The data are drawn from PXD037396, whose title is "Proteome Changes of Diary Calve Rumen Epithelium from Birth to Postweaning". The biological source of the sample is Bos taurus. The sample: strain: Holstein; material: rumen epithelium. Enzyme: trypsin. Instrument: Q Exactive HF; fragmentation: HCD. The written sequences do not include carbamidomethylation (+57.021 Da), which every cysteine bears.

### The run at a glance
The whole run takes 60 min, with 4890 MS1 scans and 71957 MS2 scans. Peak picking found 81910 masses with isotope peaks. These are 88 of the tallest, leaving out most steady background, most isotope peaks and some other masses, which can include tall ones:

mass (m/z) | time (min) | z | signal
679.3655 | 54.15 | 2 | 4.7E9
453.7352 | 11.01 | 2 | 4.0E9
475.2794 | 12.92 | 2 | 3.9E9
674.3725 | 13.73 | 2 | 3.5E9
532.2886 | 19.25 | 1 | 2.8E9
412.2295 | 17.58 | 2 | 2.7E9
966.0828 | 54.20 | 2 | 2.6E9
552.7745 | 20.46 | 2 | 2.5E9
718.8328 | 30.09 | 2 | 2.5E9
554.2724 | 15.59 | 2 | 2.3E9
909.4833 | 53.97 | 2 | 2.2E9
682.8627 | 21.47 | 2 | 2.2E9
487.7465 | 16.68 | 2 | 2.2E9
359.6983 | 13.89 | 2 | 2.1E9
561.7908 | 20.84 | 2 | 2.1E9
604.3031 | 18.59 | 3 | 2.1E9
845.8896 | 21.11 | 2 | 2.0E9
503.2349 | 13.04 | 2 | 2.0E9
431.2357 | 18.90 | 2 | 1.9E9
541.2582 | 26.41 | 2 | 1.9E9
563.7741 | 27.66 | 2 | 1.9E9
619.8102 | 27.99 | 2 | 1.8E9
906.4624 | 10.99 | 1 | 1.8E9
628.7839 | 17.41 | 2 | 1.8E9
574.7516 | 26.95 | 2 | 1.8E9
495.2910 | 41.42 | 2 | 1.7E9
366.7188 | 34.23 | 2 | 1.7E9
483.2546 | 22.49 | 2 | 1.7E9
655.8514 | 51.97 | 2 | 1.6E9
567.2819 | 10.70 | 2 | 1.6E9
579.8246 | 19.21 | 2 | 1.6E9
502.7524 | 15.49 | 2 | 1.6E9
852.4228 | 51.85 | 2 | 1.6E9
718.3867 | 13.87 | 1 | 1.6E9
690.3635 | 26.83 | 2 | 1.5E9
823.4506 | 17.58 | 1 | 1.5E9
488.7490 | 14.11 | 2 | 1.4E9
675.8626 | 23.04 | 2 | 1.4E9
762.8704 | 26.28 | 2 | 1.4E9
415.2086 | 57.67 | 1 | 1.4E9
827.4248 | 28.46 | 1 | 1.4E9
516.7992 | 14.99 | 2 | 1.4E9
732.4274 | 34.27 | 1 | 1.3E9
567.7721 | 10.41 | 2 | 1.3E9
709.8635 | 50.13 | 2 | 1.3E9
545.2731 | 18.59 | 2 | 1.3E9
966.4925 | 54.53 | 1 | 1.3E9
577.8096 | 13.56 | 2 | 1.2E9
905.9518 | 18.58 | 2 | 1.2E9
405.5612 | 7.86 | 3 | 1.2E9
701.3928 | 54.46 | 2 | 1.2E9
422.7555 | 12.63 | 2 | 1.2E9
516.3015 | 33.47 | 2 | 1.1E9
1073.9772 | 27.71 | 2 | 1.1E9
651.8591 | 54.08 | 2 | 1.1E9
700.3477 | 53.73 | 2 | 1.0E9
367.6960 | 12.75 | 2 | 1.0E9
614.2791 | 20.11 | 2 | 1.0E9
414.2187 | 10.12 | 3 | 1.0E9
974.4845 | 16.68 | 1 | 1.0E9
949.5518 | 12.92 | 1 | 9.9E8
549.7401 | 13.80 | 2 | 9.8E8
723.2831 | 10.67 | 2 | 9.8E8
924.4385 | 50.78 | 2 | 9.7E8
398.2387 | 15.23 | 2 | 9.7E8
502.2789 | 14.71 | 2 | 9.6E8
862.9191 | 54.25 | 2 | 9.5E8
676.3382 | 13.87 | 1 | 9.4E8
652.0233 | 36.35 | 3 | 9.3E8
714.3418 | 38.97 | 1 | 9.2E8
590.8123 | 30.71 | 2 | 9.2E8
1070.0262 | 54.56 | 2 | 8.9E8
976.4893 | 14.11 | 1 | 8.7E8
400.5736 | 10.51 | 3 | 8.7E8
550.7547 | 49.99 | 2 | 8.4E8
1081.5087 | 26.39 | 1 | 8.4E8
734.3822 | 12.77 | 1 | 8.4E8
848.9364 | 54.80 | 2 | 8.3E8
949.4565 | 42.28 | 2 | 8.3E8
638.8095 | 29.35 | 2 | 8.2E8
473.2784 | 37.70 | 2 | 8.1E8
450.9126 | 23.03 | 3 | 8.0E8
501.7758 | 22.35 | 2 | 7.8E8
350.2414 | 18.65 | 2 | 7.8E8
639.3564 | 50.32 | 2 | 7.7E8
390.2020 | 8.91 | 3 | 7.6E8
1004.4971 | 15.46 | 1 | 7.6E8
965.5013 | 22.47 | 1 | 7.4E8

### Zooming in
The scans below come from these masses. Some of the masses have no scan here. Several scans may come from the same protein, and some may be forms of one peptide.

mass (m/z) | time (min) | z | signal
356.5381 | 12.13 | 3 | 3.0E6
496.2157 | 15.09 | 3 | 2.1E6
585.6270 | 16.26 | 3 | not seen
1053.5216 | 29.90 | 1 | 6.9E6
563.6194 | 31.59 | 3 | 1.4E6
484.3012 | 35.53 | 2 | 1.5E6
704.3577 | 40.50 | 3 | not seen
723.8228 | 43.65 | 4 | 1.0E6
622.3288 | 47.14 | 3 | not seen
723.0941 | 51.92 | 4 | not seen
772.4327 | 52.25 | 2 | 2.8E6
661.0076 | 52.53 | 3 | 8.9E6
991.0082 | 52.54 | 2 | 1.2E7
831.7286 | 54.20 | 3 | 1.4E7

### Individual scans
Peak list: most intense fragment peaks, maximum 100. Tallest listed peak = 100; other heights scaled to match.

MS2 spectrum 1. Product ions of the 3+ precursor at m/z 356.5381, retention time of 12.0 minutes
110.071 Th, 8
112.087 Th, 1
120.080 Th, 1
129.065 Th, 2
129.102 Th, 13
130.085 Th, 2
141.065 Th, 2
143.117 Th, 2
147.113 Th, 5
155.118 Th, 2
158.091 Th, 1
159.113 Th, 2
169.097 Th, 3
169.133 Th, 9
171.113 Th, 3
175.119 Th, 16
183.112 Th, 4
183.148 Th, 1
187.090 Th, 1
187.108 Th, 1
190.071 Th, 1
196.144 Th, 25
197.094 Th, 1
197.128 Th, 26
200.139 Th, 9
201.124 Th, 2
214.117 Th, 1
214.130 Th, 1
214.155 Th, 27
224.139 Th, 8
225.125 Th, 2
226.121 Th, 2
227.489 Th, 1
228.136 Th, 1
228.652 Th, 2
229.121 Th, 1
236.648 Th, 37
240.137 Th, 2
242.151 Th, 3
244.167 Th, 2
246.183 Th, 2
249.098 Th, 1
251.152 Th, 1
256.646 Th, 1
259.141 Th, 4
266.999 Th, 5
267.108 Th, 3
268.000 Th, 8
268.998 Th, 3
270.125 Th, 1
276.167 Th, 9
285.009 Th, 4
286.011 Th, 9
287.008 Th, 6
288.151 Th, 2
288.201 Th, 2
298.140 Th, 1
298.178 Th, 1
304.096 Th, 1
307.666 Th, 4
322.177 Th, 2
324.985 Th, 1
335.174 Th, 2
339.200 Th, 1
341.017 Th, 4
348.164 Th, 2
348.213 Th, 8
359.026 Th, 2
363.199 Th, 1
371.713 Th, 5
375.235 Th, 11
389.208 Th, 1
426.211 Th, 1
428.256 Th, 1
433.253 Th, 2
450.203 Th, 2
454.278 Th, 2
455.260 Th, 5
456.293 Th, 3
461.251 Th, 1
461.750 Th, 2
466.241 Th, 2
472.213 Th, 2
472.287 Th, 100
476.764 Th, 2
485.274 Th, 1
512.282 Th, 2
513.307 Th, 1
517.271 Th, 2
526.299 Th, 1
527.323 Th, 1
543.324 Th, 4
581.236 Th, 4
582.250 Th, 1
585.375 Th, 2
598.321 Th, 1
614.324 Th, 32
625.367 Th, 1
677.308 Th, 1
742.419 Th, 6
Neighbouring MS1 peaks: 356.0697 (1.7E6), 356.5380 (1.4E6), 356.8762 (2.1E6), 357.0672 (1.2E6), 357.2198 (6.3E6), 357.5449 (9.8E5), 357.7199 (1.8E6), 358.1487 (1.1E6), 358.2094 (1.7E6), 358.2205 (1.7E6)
Interpretation: KQWLHEVK 0.85
Protein: Aspartate aminotransferase, mitochondrial (GOT2, P12344)
Labelled peaks: 129.102 = y1-18, 110.071 = immonium H, 147.113 = y1, 240.137 = b2-17, 130.085 = y1-17, 461.750 = y7-17^2+, 512.282 = y4, 246.183 = y2, 256.646 = y4^2+, 625.367 = y5, 120.080 = b2-18^2+, 426.211 = b3-17, 461.251 = b7^2+

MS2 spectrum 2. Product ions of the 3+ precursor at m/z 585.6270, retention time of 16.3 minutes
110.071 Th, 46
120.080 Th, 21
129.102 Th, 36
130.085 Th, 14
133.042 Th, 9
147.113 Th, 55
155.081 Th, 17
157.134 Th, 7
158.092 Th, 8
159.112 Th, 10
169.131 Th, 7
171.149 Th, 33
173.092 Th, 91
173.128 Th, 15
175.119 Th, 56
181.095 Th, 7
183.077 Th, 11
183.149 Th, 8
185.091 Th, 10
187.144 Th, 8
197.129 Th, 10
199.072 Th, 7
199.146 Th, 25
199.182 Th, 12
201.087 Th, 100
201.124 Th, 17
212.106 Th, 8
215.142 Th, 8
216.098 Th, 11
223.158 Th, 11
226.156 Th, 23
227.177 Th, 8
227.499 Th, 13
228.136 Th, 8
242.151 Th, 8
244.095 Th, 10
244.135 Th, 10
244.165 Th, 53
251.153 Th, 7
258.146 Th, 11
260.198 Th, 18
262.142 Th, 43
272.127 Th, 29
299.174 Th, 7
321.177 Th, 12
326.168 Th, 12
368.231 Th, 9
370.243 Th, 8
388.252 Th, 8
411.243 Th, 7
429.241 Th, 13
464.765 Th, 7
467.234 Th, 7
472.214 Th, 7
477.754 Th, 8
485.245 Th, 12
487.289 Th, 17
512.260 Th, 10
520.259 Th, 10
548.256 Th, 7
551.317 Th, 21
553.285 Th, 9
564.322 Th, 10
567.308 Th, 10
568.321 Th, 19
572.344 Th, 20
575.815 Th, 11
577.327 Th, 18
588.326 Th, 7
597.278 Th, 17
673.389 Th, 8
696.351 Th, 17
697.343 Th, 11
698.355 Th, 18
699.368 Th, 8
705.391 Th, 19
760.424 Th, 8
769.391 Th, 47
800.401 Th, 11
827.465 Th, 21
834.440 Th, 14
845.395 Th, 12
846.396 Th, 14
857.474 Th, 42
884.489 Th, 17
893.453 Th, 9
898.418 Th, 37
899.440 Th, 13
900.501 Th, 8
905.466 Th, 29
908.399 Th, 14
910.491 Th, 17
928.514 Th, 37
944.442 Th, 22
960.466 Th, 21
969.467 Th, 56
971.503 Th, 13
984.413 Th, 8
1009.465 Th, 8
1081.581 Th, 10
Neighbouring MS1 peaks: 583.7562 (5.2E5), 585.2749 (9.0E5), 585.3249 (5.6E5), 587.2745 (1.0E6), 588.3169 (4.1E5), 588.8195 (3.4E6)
Interpretation: SPHFQVVNEETPKDK 0.90
Protein: Rab GTPase-activating protein 1 (RABGAP1, F1N746)
Labelled peaks: 147.113 = y1, 110.071 = immonium H, 262.142 = y2, 129.102 = y1-18, 960.466 = y8, 120.080 = immonium F, 696.351 = b6, 597.278 = b5, 487.289 = y4, 834.440 = y14^2+, 130.085 = y1-17, 185.091 = b2, 699.368 = y6-18, 588.326 = y5, 472.214 = y8-17^2+

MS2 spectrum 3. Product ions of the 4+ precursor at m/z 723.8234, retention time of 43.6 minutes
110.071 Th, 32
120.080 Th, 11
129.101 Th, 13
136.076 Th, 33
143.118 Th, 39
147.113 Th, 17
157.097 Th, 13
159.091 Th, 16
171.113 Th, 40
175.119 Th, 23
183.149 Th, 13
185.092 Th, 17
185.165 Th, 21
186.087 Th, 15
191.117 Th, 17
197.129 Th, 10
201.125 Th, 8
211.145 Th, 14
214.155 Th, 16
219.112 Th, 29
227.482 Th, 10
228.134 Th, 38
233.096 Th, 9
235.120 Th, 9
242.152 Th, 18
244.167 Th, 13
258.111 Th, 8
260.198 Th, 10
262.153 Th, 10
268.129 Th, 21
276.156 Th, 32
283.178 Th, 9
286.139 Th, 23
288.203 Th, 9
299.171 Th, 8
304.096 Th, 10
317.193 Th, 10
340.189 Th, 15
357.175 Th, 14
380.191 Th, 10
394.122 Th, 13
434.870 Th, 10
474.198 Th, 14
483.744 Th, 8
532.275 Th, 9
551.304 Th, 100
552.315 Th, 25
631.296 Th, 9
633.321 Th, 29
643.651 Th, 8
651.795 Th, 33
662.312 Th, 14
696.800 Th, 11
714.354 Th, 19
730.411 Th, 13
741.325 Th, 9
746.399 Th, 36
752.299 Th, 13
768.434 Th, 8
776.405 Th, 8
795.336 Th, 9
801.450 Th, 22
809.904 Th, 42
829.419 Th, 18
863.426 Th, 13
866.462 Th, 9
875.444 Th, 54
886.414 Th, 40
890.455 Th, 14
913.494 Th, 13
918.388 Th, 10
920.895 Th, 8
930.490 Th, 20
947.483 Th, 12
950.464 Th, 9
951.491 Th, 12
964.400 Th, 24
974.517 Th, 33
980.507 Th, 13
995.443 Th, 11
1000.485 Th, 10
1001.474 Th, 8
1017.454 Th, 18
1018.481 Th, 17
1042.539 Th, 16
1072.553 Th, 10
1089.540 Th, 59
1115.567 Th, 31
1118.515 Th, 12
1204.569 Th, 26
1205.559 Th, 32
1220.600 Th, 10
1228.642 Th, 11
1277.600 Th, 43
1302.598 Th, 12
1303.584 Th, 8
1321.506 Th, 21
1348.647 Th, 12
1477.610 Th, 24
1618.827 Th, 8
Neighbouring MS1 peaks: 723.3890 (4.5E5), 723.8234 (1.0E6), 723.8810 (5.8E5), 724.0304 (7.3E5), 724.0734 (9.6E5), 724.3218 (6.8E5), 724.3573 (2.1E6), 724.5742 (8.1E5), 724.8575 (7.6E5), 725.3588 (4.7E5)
Interpretation: YDDLPHYGGMDGVGIPSTMYGDPHAAR 0.90
Protein: Meis homeobox 1 (MEIS1, A0A3Q1MSD1)
Labelled peaks: 551.304 = y5, 886.414 = y8, 136.076 = immonium Y, 651.795 = y12^2+, 110.071 = immonium H, 276.156 = y5^2+, 1205.559 = y11, 219.112 = y4-17^2+, 1477.610 = b14, 175.119 = y1, 286.139 = int PST, 1321.506 = b12, 268.129 = int PST-18, 1017.454 = y9, 394.122 = b3, 1118.515 = y10, 1302.598 = y12, 317.193 = y3, 434.870 = y12^3+, 304.096 = int GMD, 741.325 = b6

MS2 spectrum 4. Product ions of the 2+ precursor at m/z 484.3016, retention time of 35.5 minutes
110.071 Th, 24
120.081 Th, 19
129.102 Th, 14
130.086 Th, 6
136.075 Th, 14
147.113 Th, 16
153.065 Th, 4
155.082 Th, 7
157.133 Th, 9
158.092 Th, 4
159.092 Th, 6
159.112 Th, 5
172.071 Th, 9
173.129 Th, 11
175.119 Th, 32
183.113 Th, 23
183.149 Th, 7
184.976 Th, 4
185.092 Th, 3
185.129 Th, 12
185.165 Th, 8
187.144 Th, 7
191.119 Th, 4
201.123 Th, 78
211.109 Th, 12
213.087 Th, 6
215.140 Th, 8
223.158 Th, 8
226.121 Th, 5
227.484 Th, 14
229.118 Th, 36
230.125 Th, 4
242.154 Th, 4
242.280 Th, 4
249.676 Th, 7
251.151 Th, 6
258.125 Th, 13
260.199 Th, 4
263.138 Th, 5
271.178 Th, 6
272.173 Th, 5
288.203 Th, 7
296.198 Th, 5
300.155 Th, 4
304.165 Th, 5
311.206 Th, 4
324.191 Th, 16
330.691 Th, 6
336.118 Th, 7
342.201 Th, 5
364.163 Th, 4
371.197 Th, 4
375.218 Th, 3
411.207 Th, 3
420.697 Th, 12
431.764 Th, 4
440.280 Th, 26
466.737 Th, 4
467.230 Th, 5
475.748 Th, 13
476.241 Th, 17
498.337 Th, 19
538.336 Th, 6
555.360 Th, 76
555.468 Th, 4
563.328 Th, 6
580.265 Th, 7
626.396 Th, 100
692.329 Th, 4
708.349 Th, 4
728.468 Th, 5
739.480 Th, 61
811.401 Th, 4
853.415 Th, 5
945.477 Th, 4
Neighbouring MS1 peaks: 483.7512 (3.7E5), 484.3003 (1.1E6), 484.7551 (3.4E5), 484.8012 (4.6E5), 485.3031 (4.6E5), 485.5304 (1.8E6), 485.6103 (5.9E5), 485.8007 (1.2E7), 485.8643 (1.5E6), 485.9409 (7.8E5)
Interpretation: EVIAGPLLR 0.99
Protein: Nucleoredoxin (NXN, A6QLU8)
Labelled peaks: 626.396 = y6, 201.123 = a2, 555.360 = y5, 739.480 = y7, 229.118 = b2, 175.119 = y1, 498.337 = y4, 324.191 = b3-18, 185.129 = int IA, 211.109 = b2-18, 157.133 = int IA-28, 155.082 = int GP, 249.676 = y4^2+, 288.203 = y2, 538.336 = y5-17, 271.178 = y2-17, 342.201 = b3, 158.092 = y1-17

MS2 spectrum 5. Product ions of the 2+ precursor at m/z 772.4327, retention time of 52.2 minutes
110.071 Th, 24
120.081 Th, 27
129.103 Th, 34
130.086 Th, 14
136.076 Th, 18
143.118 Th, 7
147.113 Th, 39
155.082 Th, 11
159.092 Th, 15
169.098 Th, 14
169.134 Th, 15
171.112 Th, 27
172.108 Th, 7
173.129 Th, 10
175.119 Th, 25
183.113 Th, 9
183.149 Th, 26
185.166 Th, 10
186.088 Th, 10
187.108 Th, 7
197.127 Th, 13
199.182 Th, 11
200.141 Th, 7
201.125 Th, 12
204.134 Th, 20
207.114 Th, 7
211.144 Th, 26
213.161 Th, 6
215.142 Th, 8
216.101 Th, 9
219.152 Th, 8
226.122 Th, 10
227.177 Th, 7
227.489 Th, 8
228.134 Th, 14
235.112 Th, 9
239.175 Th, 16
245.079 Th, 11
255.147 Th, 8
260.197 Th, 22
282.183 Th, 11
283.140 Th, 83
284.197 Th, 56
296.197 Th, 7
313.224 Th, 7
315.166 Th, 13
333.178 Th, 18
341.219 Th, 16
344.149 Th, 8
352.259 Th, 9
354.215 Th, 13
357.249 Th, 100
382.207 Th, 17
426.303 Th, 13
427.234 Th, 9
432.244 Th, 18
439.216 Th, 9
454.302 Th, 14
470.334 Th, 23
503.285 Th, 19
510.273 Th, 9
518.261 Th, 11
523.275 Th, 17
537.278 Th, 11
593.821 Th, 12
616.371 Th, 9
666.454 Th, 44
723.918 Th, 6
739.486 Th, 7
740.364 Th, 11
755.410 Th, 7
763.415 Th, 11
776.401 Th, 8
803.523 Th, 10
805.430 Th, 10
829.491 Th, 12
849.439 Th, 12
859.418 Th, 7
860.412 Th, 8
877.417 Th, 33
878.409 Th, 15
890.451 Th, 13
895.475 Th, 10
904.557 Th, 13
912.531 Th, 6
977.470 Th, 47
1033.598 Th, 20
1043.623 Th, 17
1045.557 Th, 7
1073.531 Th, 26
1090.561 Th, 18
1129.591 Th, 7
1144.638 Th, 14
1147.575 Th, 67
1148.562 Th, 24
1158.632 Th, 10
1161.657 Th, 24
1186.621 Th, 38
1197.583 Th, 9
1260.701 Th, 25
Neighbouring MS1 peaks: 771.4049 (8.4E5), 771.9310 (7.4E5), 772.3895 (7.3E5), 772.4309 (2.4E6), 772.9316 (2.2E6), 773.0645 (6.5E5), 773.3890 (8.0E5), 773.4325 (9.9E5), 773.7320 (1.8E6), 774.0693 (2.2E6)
Interpretation: LGLLGLSNCLAVEGK 0.99
Protein: Peroxisomal multifunctional enzyme type 2 (HSD17B4, A0AAA9TEQ9)
Labelled peaks: 1147.575 = y11, 284.197 = b3, 977.470 = y9, 147.113 = y1, 129.103 = y1-18, 171.112 = b2, 1073.531 = y10-17, 204.134 = y2, 503.285 = y5, 333.178 = y3, 1090.561 = y10, 432.244 = y4, 341.219 = int GLLG, 130.086 = y1-17, 454.302 = b5, 315.166 = y3-18, 890.451 = y8, 763.415 = parent-18^2+, 537.278 = y10-17^2+, 616.371 = y6, 776.401 = y7, 187.108 = y2-17, 143.118 = a2

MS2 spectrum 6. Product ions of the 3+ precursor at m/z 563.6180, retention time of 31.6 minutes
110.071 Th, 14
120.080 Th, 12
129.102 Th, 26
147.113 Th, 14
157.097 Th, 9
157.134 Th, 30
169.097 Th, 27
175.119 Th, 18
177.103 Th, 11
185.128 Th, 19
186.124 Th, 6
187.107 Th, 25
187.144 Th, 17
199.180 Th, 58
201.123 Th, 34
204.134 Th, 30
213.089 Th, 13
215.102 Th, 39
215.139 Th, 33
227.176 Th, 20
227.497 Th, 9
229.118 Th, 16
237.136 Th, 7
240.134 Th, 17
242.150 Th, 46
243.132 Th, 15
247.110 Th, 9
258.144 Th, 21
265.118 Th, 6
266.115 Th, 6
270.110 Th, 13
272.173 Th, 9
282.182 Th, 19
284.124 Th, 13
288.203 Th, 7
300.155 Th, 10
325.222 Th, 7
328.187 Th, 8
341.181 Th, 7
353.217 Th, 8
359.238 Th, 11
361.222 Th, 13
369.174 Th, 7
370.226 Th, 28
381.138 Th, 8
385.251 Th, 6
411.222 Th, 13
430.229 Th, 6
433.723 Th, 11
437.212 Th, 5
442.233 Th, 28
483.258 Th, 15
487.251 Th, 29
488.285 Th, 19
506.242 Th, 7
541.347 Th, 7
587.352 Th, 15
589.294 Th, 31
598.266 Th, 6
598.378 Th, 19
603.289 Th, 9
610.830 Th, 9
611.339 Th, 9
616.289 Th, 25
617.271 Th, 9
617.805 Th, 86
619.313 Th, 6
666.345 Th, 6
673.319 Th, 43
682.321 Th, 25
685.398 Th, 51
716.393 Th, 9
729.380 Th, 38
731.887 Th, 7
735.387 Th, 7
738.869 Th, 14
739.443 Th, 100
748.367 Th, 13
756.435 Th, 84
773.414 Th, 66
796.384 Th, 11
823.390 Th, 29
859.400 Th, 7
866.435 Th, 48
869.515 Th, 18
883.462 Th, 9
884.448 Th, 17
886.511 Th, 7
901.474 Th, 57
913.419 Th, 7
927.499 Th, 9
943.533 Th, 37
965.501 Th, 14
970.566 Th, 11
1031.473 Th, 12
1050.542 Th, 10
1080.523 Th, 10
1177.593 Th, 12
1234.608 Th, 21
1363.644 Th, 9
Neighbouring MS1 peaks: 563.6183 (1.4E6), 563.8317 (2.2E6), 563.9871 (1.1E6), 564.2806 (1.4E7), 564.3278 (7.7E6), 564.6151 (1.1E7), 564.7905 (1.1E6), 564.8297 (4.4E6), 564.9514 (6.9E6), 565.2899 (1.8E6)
Interpretation: no peptide assigned
Several fragments fit a peptide of similar m/z: VDIEGPDVHLEGPEGK (3+), giving 147.113 = y1, 204.134 = y2, 215.102 = b2, 328.187 = b3, 430.229 = y4, 487.251 = y5, 616.289 = y6, 729.380 = y7, 866.435 = y8, 965.501 = y9, 1234.608 = y12, 1363.644 = y13

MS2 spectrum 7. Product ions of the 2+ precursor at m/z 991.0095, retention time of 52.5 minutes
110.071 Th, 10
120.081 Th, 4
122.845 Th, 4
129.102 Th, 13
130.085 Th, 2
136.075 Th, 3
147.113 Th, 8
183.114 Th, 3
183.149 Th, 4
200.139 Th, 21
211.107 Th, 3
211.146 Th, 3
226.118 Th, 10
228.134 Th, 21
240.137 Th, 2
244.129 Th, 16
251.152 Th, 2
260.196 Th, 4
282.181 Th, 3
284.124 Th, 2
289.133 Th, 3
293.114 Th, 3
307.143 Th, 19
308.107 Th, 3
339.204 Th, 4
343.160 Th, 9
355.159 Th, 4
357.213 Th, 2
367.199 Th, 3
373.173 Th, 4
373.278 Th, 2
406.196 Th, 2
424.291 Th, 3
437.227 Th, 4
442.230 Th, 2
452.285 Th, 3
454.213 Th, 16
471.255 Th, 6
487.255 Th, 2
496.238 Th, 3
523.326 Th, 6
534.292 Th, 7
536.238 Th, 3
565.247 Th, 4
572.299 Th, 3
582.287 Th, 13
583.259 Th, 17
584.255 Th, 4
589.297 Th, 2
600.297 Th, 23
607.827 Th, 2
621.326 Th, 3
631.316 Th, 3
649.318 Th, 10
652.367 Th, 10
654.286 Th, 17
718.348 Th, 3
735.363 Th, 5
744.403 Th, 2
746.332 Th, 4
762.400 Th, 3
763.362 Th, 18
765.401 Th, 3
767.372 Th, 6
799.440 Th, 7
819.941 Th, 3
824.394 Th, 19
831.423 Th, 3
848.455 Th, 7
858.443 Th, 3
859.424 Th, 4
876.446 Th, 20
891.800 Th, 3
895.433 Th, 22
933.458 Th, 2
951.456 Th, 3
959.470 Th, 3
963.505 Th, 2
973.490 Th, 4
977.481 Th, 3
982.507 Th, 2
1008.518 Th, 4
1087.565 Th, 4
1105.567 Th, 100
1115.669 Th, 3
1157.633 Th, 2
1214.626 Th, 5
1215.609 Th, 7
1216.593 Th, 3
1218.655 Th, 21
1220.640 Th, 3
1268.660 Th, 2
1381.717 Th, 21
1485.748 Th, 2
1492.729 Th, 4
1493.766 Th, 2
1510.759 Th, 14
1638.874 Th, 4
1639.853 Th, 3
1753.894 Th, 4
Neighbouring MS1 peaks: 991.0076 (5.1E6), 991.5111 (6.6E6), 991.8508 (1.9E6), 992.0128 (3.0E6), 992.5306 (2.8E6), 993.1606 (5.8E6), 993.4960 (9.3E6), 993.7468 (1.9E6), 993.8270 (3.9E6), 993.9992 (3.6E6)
Interpretation: NLDKEYLPIAGLAEFCK 0.99
Protein: Aspartate aminotransferase, mitochondrial (GOT2, P12344)
Labelled peaks: 1105.567 = y10, 600.297 = b5, 895.433 = y8, 200.139 = a2, 1218.655 = y11, 1381.717 = y12, 228.134 = b2, 876.446 = b7, 824.394 = y7, 307.143 = y2, 763.362 = b6, 583.259 = y4, 654.286 = y5, 454.213 = y3, 244.129 = int DK, 1510.759 = y13, 129.102 = y1-18, 582.287 = b5-18, 343.160 = b3, 147.113 = y1, 848.455 = a7, 534.292 = int KEYL, 767.372 = y6, 471.255 = b4, 523.326 = int PIAGLA, 1214.626 = b11, 735.363 = a6, 746.332 = b6-17, 120.081 = immonium F, 1008.518 = y9, 1087.565 = y10-18, 1638.874 = y14, 183.149 = int LP-28, 339.204 = int PIAG, 373.173 = int DKE, 859.424 = b7-17, 1492.729 = y13-18, 355.159 = int DKE-18, 565.247 = y4-18, 973.490 = b8, 1753.894 = y15, 452.285 = int PIAGL, 293.114 = int EY, 211.107 = b2-17, 282.181 = int PIA, 136.075 = immonium Y, 819.941 = y14^2+, 308.107 = int FC, 211.146 = int LP, 572.299 = a5, 289.133 = y2-18, 858.443 = b7-18, 536.238 = int DKEY, 982.507 = parent-17^2+, 607.827 = b11^2+, 130.085 = y1-17, 487.255 = b8^2+, 406.196 = int EYL, 357.213 = int LDK, 1157.633 = b10

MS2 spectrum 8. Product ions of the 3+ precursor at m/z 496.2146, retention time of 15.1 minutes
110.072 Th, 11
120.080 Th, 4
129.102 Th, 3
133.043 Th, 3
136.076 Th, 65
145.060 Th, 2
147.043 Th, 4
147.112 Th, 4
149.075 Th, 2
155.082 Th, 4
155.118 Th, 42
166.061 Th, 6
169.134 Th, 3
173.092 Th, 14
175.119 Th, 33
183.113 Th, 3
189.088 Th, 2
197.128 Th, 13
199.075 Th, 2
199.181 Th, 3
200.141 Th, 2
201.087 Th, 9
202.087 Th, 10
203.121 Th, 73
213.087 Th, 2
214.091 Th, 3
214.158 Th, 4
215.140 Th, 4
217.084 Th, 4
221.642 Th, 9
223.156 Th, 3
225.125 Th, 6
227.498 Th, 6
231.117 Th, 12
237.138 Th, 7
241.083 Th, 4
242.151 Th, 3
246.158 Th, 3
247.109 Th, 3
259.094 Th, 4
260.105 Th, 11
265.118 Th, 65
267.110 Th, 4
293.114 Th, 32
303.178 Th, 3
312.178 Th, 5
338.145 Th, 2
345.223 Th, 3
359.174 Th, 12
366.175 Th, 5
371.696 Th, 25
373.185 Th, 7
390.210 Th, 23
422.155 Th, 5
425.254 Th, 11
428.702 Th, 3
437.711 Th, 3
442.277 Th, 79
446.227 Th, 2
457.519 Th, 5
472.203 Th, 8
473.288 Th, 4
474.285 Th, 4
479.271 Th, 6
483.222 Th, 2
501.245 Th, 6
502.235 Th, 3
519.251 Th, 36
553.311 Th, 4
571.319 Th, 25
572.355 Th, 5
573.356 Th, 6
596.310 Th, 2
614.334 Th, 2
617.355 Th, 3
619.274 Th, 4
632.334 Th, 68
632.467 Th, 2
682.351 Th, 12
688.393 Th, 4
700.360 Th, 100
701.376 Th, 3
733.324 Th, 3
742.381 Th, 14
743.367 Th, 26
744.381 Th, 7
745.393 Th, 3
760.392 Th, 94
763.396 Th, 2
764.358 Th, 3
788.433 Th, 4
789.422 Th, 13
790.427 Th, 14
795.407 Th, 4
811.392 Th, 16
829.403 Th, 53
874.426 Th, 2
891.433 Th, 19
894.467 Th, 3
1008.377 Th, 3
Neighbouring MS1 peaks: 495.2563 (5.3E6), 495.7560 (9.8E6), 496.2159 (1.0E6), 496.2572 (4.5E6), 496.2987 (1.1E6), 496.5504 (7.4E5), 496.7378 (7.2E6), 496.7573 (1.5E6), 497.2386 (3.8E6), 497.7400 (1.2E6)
Interpretation: VHELCDNFCHR 0.90
Protein: Meis homeobox 1 (MEIS1, A0A3Q1MSD1)
Labelled peaks: 175.119 = y1, 110.072 = immonium H, 472.203 = y3, 237.138 = b2, 479.271 = b4, 312.178 = y2, 366.175 = b3, 120.080 = immonium F, 619.274 = y4, 1008.377 = y7, 133.043 = immonium C(cam), 733.324 = y5
Likely interfering peptide: VMQLESQR (2+), giving 231.117 = b2, 303.178 = y2, 359.174 = b3, 390.210 = y3, 519.251 = y4, 632.334 = y5, 760.392 = y6, 891.433 = y7

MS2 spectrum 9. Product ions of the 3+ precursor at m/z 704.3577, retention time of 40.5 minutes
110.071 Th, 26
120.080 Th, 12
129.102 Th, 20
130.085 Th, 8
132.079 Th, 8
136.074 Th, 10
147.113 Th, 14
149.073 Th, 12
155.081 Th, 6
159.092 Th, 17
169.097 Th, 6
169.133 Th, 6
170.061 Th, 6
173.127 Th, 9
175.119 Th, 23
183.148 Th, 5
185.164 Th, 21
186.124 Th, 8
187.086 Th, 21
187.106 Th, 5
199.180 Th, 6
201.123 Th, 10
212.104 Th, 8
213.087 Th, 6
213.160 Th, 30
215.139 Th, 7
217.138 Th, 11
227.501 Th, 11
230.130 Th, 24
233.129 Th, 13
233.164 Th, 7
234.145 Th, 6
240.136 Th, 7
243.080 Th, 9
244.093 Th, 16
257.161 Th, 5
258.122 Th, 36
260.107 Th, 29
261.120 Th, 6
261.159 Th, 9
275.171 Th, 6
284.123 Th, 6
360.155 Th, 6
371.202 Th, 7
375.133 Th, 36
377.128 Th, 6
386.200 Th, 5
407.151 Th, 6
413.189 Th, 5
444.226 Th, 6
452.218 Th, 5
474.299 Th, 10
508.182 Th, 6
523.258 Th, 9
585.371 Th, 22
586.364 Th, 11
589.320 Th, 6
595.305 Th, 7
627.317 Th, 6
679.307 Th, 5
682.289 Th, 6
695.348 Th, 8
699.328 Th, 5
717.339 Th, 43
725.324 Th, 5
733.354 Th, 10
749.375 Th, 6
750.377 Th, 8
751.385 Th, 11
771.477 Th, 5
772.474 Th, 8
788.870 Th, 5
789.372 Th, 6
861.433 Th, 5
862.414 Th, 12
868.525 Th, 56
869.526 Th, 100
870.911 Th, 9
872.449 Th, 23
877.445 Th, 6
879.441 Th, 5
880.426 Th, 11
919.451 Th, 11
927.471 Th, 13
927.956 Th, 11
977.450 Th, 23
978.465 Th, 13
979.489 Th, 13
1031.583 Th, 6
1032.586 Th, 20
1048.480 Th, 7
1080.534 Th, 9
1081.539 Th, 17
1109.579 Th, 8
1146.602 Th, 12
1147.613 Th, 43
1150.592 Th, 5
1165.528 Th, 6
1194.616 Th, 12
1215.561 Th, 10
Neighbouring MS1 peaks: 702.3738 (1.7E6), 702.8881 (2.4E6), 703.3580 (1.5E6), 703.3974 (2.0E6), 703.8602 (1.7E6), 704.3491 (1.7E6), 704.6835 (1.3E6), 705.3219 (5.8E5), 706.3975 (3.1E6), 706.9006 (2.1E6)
Interpretation: AWLFQHLTHPYPSEEQK 0.90
Protein: Meis homeobox 1 (MEIS1, A0A3Q1MSD1)
Labelled peaks: 717.339 = y6, 258.122 = b2, 110.071 = immonium H, 230.130 = a2, 977.450 = y8, 129.102 = y1-18, 159.092 = immonium W, 147.113 = y1, 927.471 = y15^2+, 120.080 = immonium F, 862.414 = y14-17^2+, 733.354 = y12^2+, 1215.561 = y10, 136.074 = immonium Y, 870.911 = y14^2+, 130.085 = y1-17, 371.202 = b3, 789.372 = y13-17^2+ 13C, 275.171 = y2, 879.441 = b7-17, 386.200 = y3-18, 788.870 = y13-17^2+, 257.161 = y2-18, 413.189 = int FQH, 699.328 = y6-18
Likely interfering peptide: MQDYPSVPTLVR (2+), giving 175.119 = y1, 260.107 = b2, 375.133 = b3, 585.371 = y5, 868.525 = y8, 1031.583 = y9

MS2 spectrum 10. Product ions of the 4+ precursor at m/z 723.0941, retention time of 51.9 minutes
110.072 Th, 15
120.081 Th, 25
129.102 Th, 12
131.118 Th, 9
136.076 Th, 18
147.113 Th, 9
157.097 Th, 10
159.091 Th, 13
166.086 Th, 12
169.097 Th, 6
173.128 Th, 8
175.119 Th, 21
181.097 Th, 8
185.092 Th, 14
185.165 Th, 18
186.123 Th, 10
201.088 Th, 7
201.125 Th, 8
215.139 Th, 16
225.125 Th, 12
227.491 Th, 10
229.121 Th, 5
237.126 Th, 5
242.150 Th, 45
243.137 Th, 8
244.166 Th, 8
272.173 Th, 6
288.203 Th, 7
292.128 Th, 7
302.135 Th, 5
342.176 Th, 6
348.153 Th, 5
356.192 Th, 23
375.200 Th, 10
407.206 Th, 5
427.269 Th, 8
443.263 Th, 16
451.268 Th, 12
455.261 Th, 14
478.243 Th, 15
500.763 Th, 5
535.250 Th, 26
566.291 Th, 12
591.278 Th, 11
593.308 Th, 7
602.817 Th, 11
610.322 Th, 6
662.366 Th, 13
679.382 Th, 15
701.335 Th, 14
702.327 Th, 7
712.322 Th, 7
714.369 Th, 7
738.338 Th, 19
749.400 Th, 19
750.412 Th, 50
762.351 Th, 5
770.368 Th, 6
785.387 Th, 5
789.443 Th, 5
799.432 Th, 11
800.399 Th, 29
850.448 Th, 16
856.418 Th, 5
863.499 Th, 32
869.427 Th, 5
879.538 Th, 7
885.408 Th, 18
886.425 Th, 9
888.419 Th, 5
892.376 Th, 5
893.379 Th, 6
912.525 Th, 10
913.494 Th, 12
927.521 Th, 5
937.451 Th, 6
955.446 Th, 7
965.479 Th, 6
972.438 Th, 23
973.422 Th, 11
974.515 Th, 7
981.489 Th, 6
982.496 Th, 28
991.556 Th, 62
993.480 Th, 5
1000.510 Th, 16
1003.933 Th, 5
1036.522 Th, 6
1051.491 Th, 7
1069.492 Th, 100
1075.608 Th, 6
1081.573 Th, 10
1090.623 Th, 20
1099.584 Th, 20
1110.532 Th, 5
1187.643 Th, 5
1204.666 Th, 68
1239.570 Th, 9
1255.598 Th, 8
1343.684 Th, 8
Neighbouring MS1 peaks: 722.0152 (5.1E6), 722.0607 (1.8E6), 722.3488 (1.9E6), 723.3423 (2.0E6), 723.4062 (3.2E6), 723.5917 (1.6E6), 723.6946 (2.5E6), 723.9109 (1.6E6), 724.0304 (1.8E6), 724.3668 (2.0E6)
Interpretation: VLQEDRDHWDEVKEEMTSALATMR 0.90
Protein: MAP kinase-activated protein kinase 3 (MAPKAPK3, Q3SYZ2)
Labelled peaks: 175.119 = y1, 749.400 = y7, 185.165 = a2, 850.448 = y8, 110.072 = immonium H, 478.243 = y4, 159.091 = immonium W, 662.366 = y6, 375.200 = y7^2+, 1239.570 = y11, 712.322 = b11^2+, 981.489 = y9, 965.479 = a8, 1110.532 = y10, 993.480 = b8, 407.206 = y3, 856.418 = b7
Likely interfering peptide: LQNVQIALDYLR (2+), giving 242.150 = b2, 288.203 = y2, 356.192 = b3, 451.268 = y3, 455.261 = b4, 566.291 = y4, 679.382 = y5, 750.412 = y6, 863.499 = y7, 991.556 = y8, 1090.623 = y9, 1204.666 = y10

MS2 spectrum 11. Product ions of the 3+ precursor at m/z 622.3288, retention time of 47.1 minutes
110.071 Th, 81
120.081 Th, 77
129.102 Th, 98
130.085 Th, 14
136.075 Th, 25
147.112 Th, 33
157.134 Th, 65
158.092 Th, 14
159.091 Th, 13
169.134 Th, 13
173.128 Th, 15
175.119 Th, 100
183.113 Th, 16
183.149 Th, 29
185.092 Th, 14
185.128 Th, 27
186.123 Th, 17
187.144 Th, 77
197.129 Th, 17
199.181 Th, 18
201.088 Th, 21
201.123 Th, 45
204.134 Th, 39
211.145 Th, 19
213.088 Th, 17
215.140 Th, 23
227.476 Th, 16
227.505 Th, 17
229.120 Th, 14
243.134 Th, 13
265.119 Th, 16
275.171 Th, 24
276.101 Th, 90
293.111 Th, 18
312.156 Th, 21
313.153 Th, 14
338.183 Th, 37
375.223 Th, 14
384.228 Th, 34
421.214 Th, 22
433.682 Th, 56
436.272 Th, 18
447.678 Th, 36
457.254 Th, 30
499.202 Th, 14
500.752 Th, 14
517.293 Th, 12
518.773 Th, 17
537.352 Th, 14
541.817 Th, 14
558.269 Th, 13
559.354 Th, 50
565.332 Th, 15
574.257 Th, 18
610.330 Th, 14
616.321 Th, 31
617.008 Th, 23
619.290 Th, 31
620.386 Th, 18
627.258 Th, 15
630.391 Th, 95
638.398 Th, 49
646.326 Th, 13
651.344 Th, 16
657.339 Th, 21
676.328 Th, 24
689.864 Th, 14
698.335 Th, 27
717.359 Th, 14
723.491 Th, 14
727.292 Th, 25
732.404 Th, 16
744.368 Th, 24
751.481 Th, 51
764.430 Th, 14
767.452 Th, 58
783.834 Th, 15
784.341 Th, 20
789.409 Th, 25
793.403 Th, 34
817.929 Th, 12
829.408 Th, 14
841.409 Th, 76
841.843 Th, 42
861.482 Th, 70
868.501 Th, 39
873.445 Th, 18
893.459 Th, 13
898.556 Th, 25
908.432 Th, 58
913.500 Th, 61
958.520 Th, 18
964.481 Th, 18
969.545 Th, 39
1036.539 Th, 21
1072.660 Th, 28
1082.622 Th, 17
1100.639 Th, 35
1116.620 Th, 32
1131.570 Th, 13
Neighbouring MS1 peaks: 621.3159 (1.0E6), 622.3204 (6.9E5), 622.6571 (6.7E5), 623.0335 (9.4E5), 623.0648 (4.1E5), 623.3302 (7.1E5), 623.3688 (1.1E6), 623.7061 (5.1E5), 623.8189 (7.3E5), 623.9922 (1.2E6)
Interpretation: ETKEEVLKDFEELAGK 0.90
Protein: tRNA (guanine(6)-N(2))-methyltransferase THUMP3 (THUMPD3, Q2T9W2)
Labelled peaks: 129.102 = y1-18, 120.081 = immonium F, 908.432 = y8, 204.134 = y2, 793.403 = y7, 147.112 = y1, 616.321 = parent-18^3+, 698.335 = b6-18, 275.171 = y3, 1036.539 = y9, 186.123 = y2-18, 518.773 = y9^2+, 213.088 = b2-18, 130.085 = y1-17, 817.929 = y14^2+, 517.293 = y5
Likely interfering peptide: RLPVATIFTTHATLLGR (3+), giving 175.119 = y1, 537.352 = b5, 559.354 = y5, 630.391 = y6, 638.398 = b6, 751.481 = b7, 767.452 = y7, 868.501 = y8, 969.545 = y9, 1100.639 = b10

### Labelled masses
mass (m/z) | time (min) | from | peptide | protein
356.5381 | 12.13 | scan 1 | KQWLHEVK | GOT2
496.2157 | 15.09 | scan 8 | VHELCDNFCHR | MEIS1
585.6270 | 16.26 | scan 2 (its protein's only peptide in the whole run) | SPHFQVVNEETPKDK | RABGAP1 (rests on one peptide)
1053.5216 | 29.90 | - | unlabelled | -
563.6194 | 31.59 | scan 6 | unlabelled | -
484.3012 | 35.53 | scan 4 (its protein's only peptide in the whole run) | EVIAGPLLR | NXN (rests on one peptide)
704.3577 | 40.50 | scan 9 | AWLFQHLTHPYPSEEQK | MEIS1
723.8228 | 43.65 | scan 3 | YDDLPHYGGMDGVGIPSTMYGDPHAAR | MEIS1
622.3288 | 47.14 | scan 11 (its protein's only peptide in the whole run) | ETKEEVLKDFEELAGK | THUMPD3 (rests on one peptide)
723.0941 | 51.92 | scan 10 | VLQEDRDHWDEVKEEMTSALATMR | MAPKAPK3
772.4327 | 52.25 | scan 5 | LGLLGLSNCLAVEGK | HSD17B4
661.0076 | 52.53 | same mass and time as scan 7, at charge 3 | NLDKEYLPIAGLAEFCK | GOT2
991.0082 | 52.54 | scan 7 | NLDKEYLPIAGLAEFCK | GOT2
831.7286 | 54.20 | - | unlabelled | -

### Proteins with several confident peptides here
- Scans 1 and 7: 2 peptides of Aspartate aminotransferase, mitochondrial (GOT2, P12344). These scans cover residues 91-107 and 338-345 of its 430 residues.
- Scans 3, 8 and 9: 3 peptides of Meis homeobox 1 (MEIS1, A0A3Q1MSD1). These scans cover residues 5-31, 162-172 and 289-305 of its 465 residues.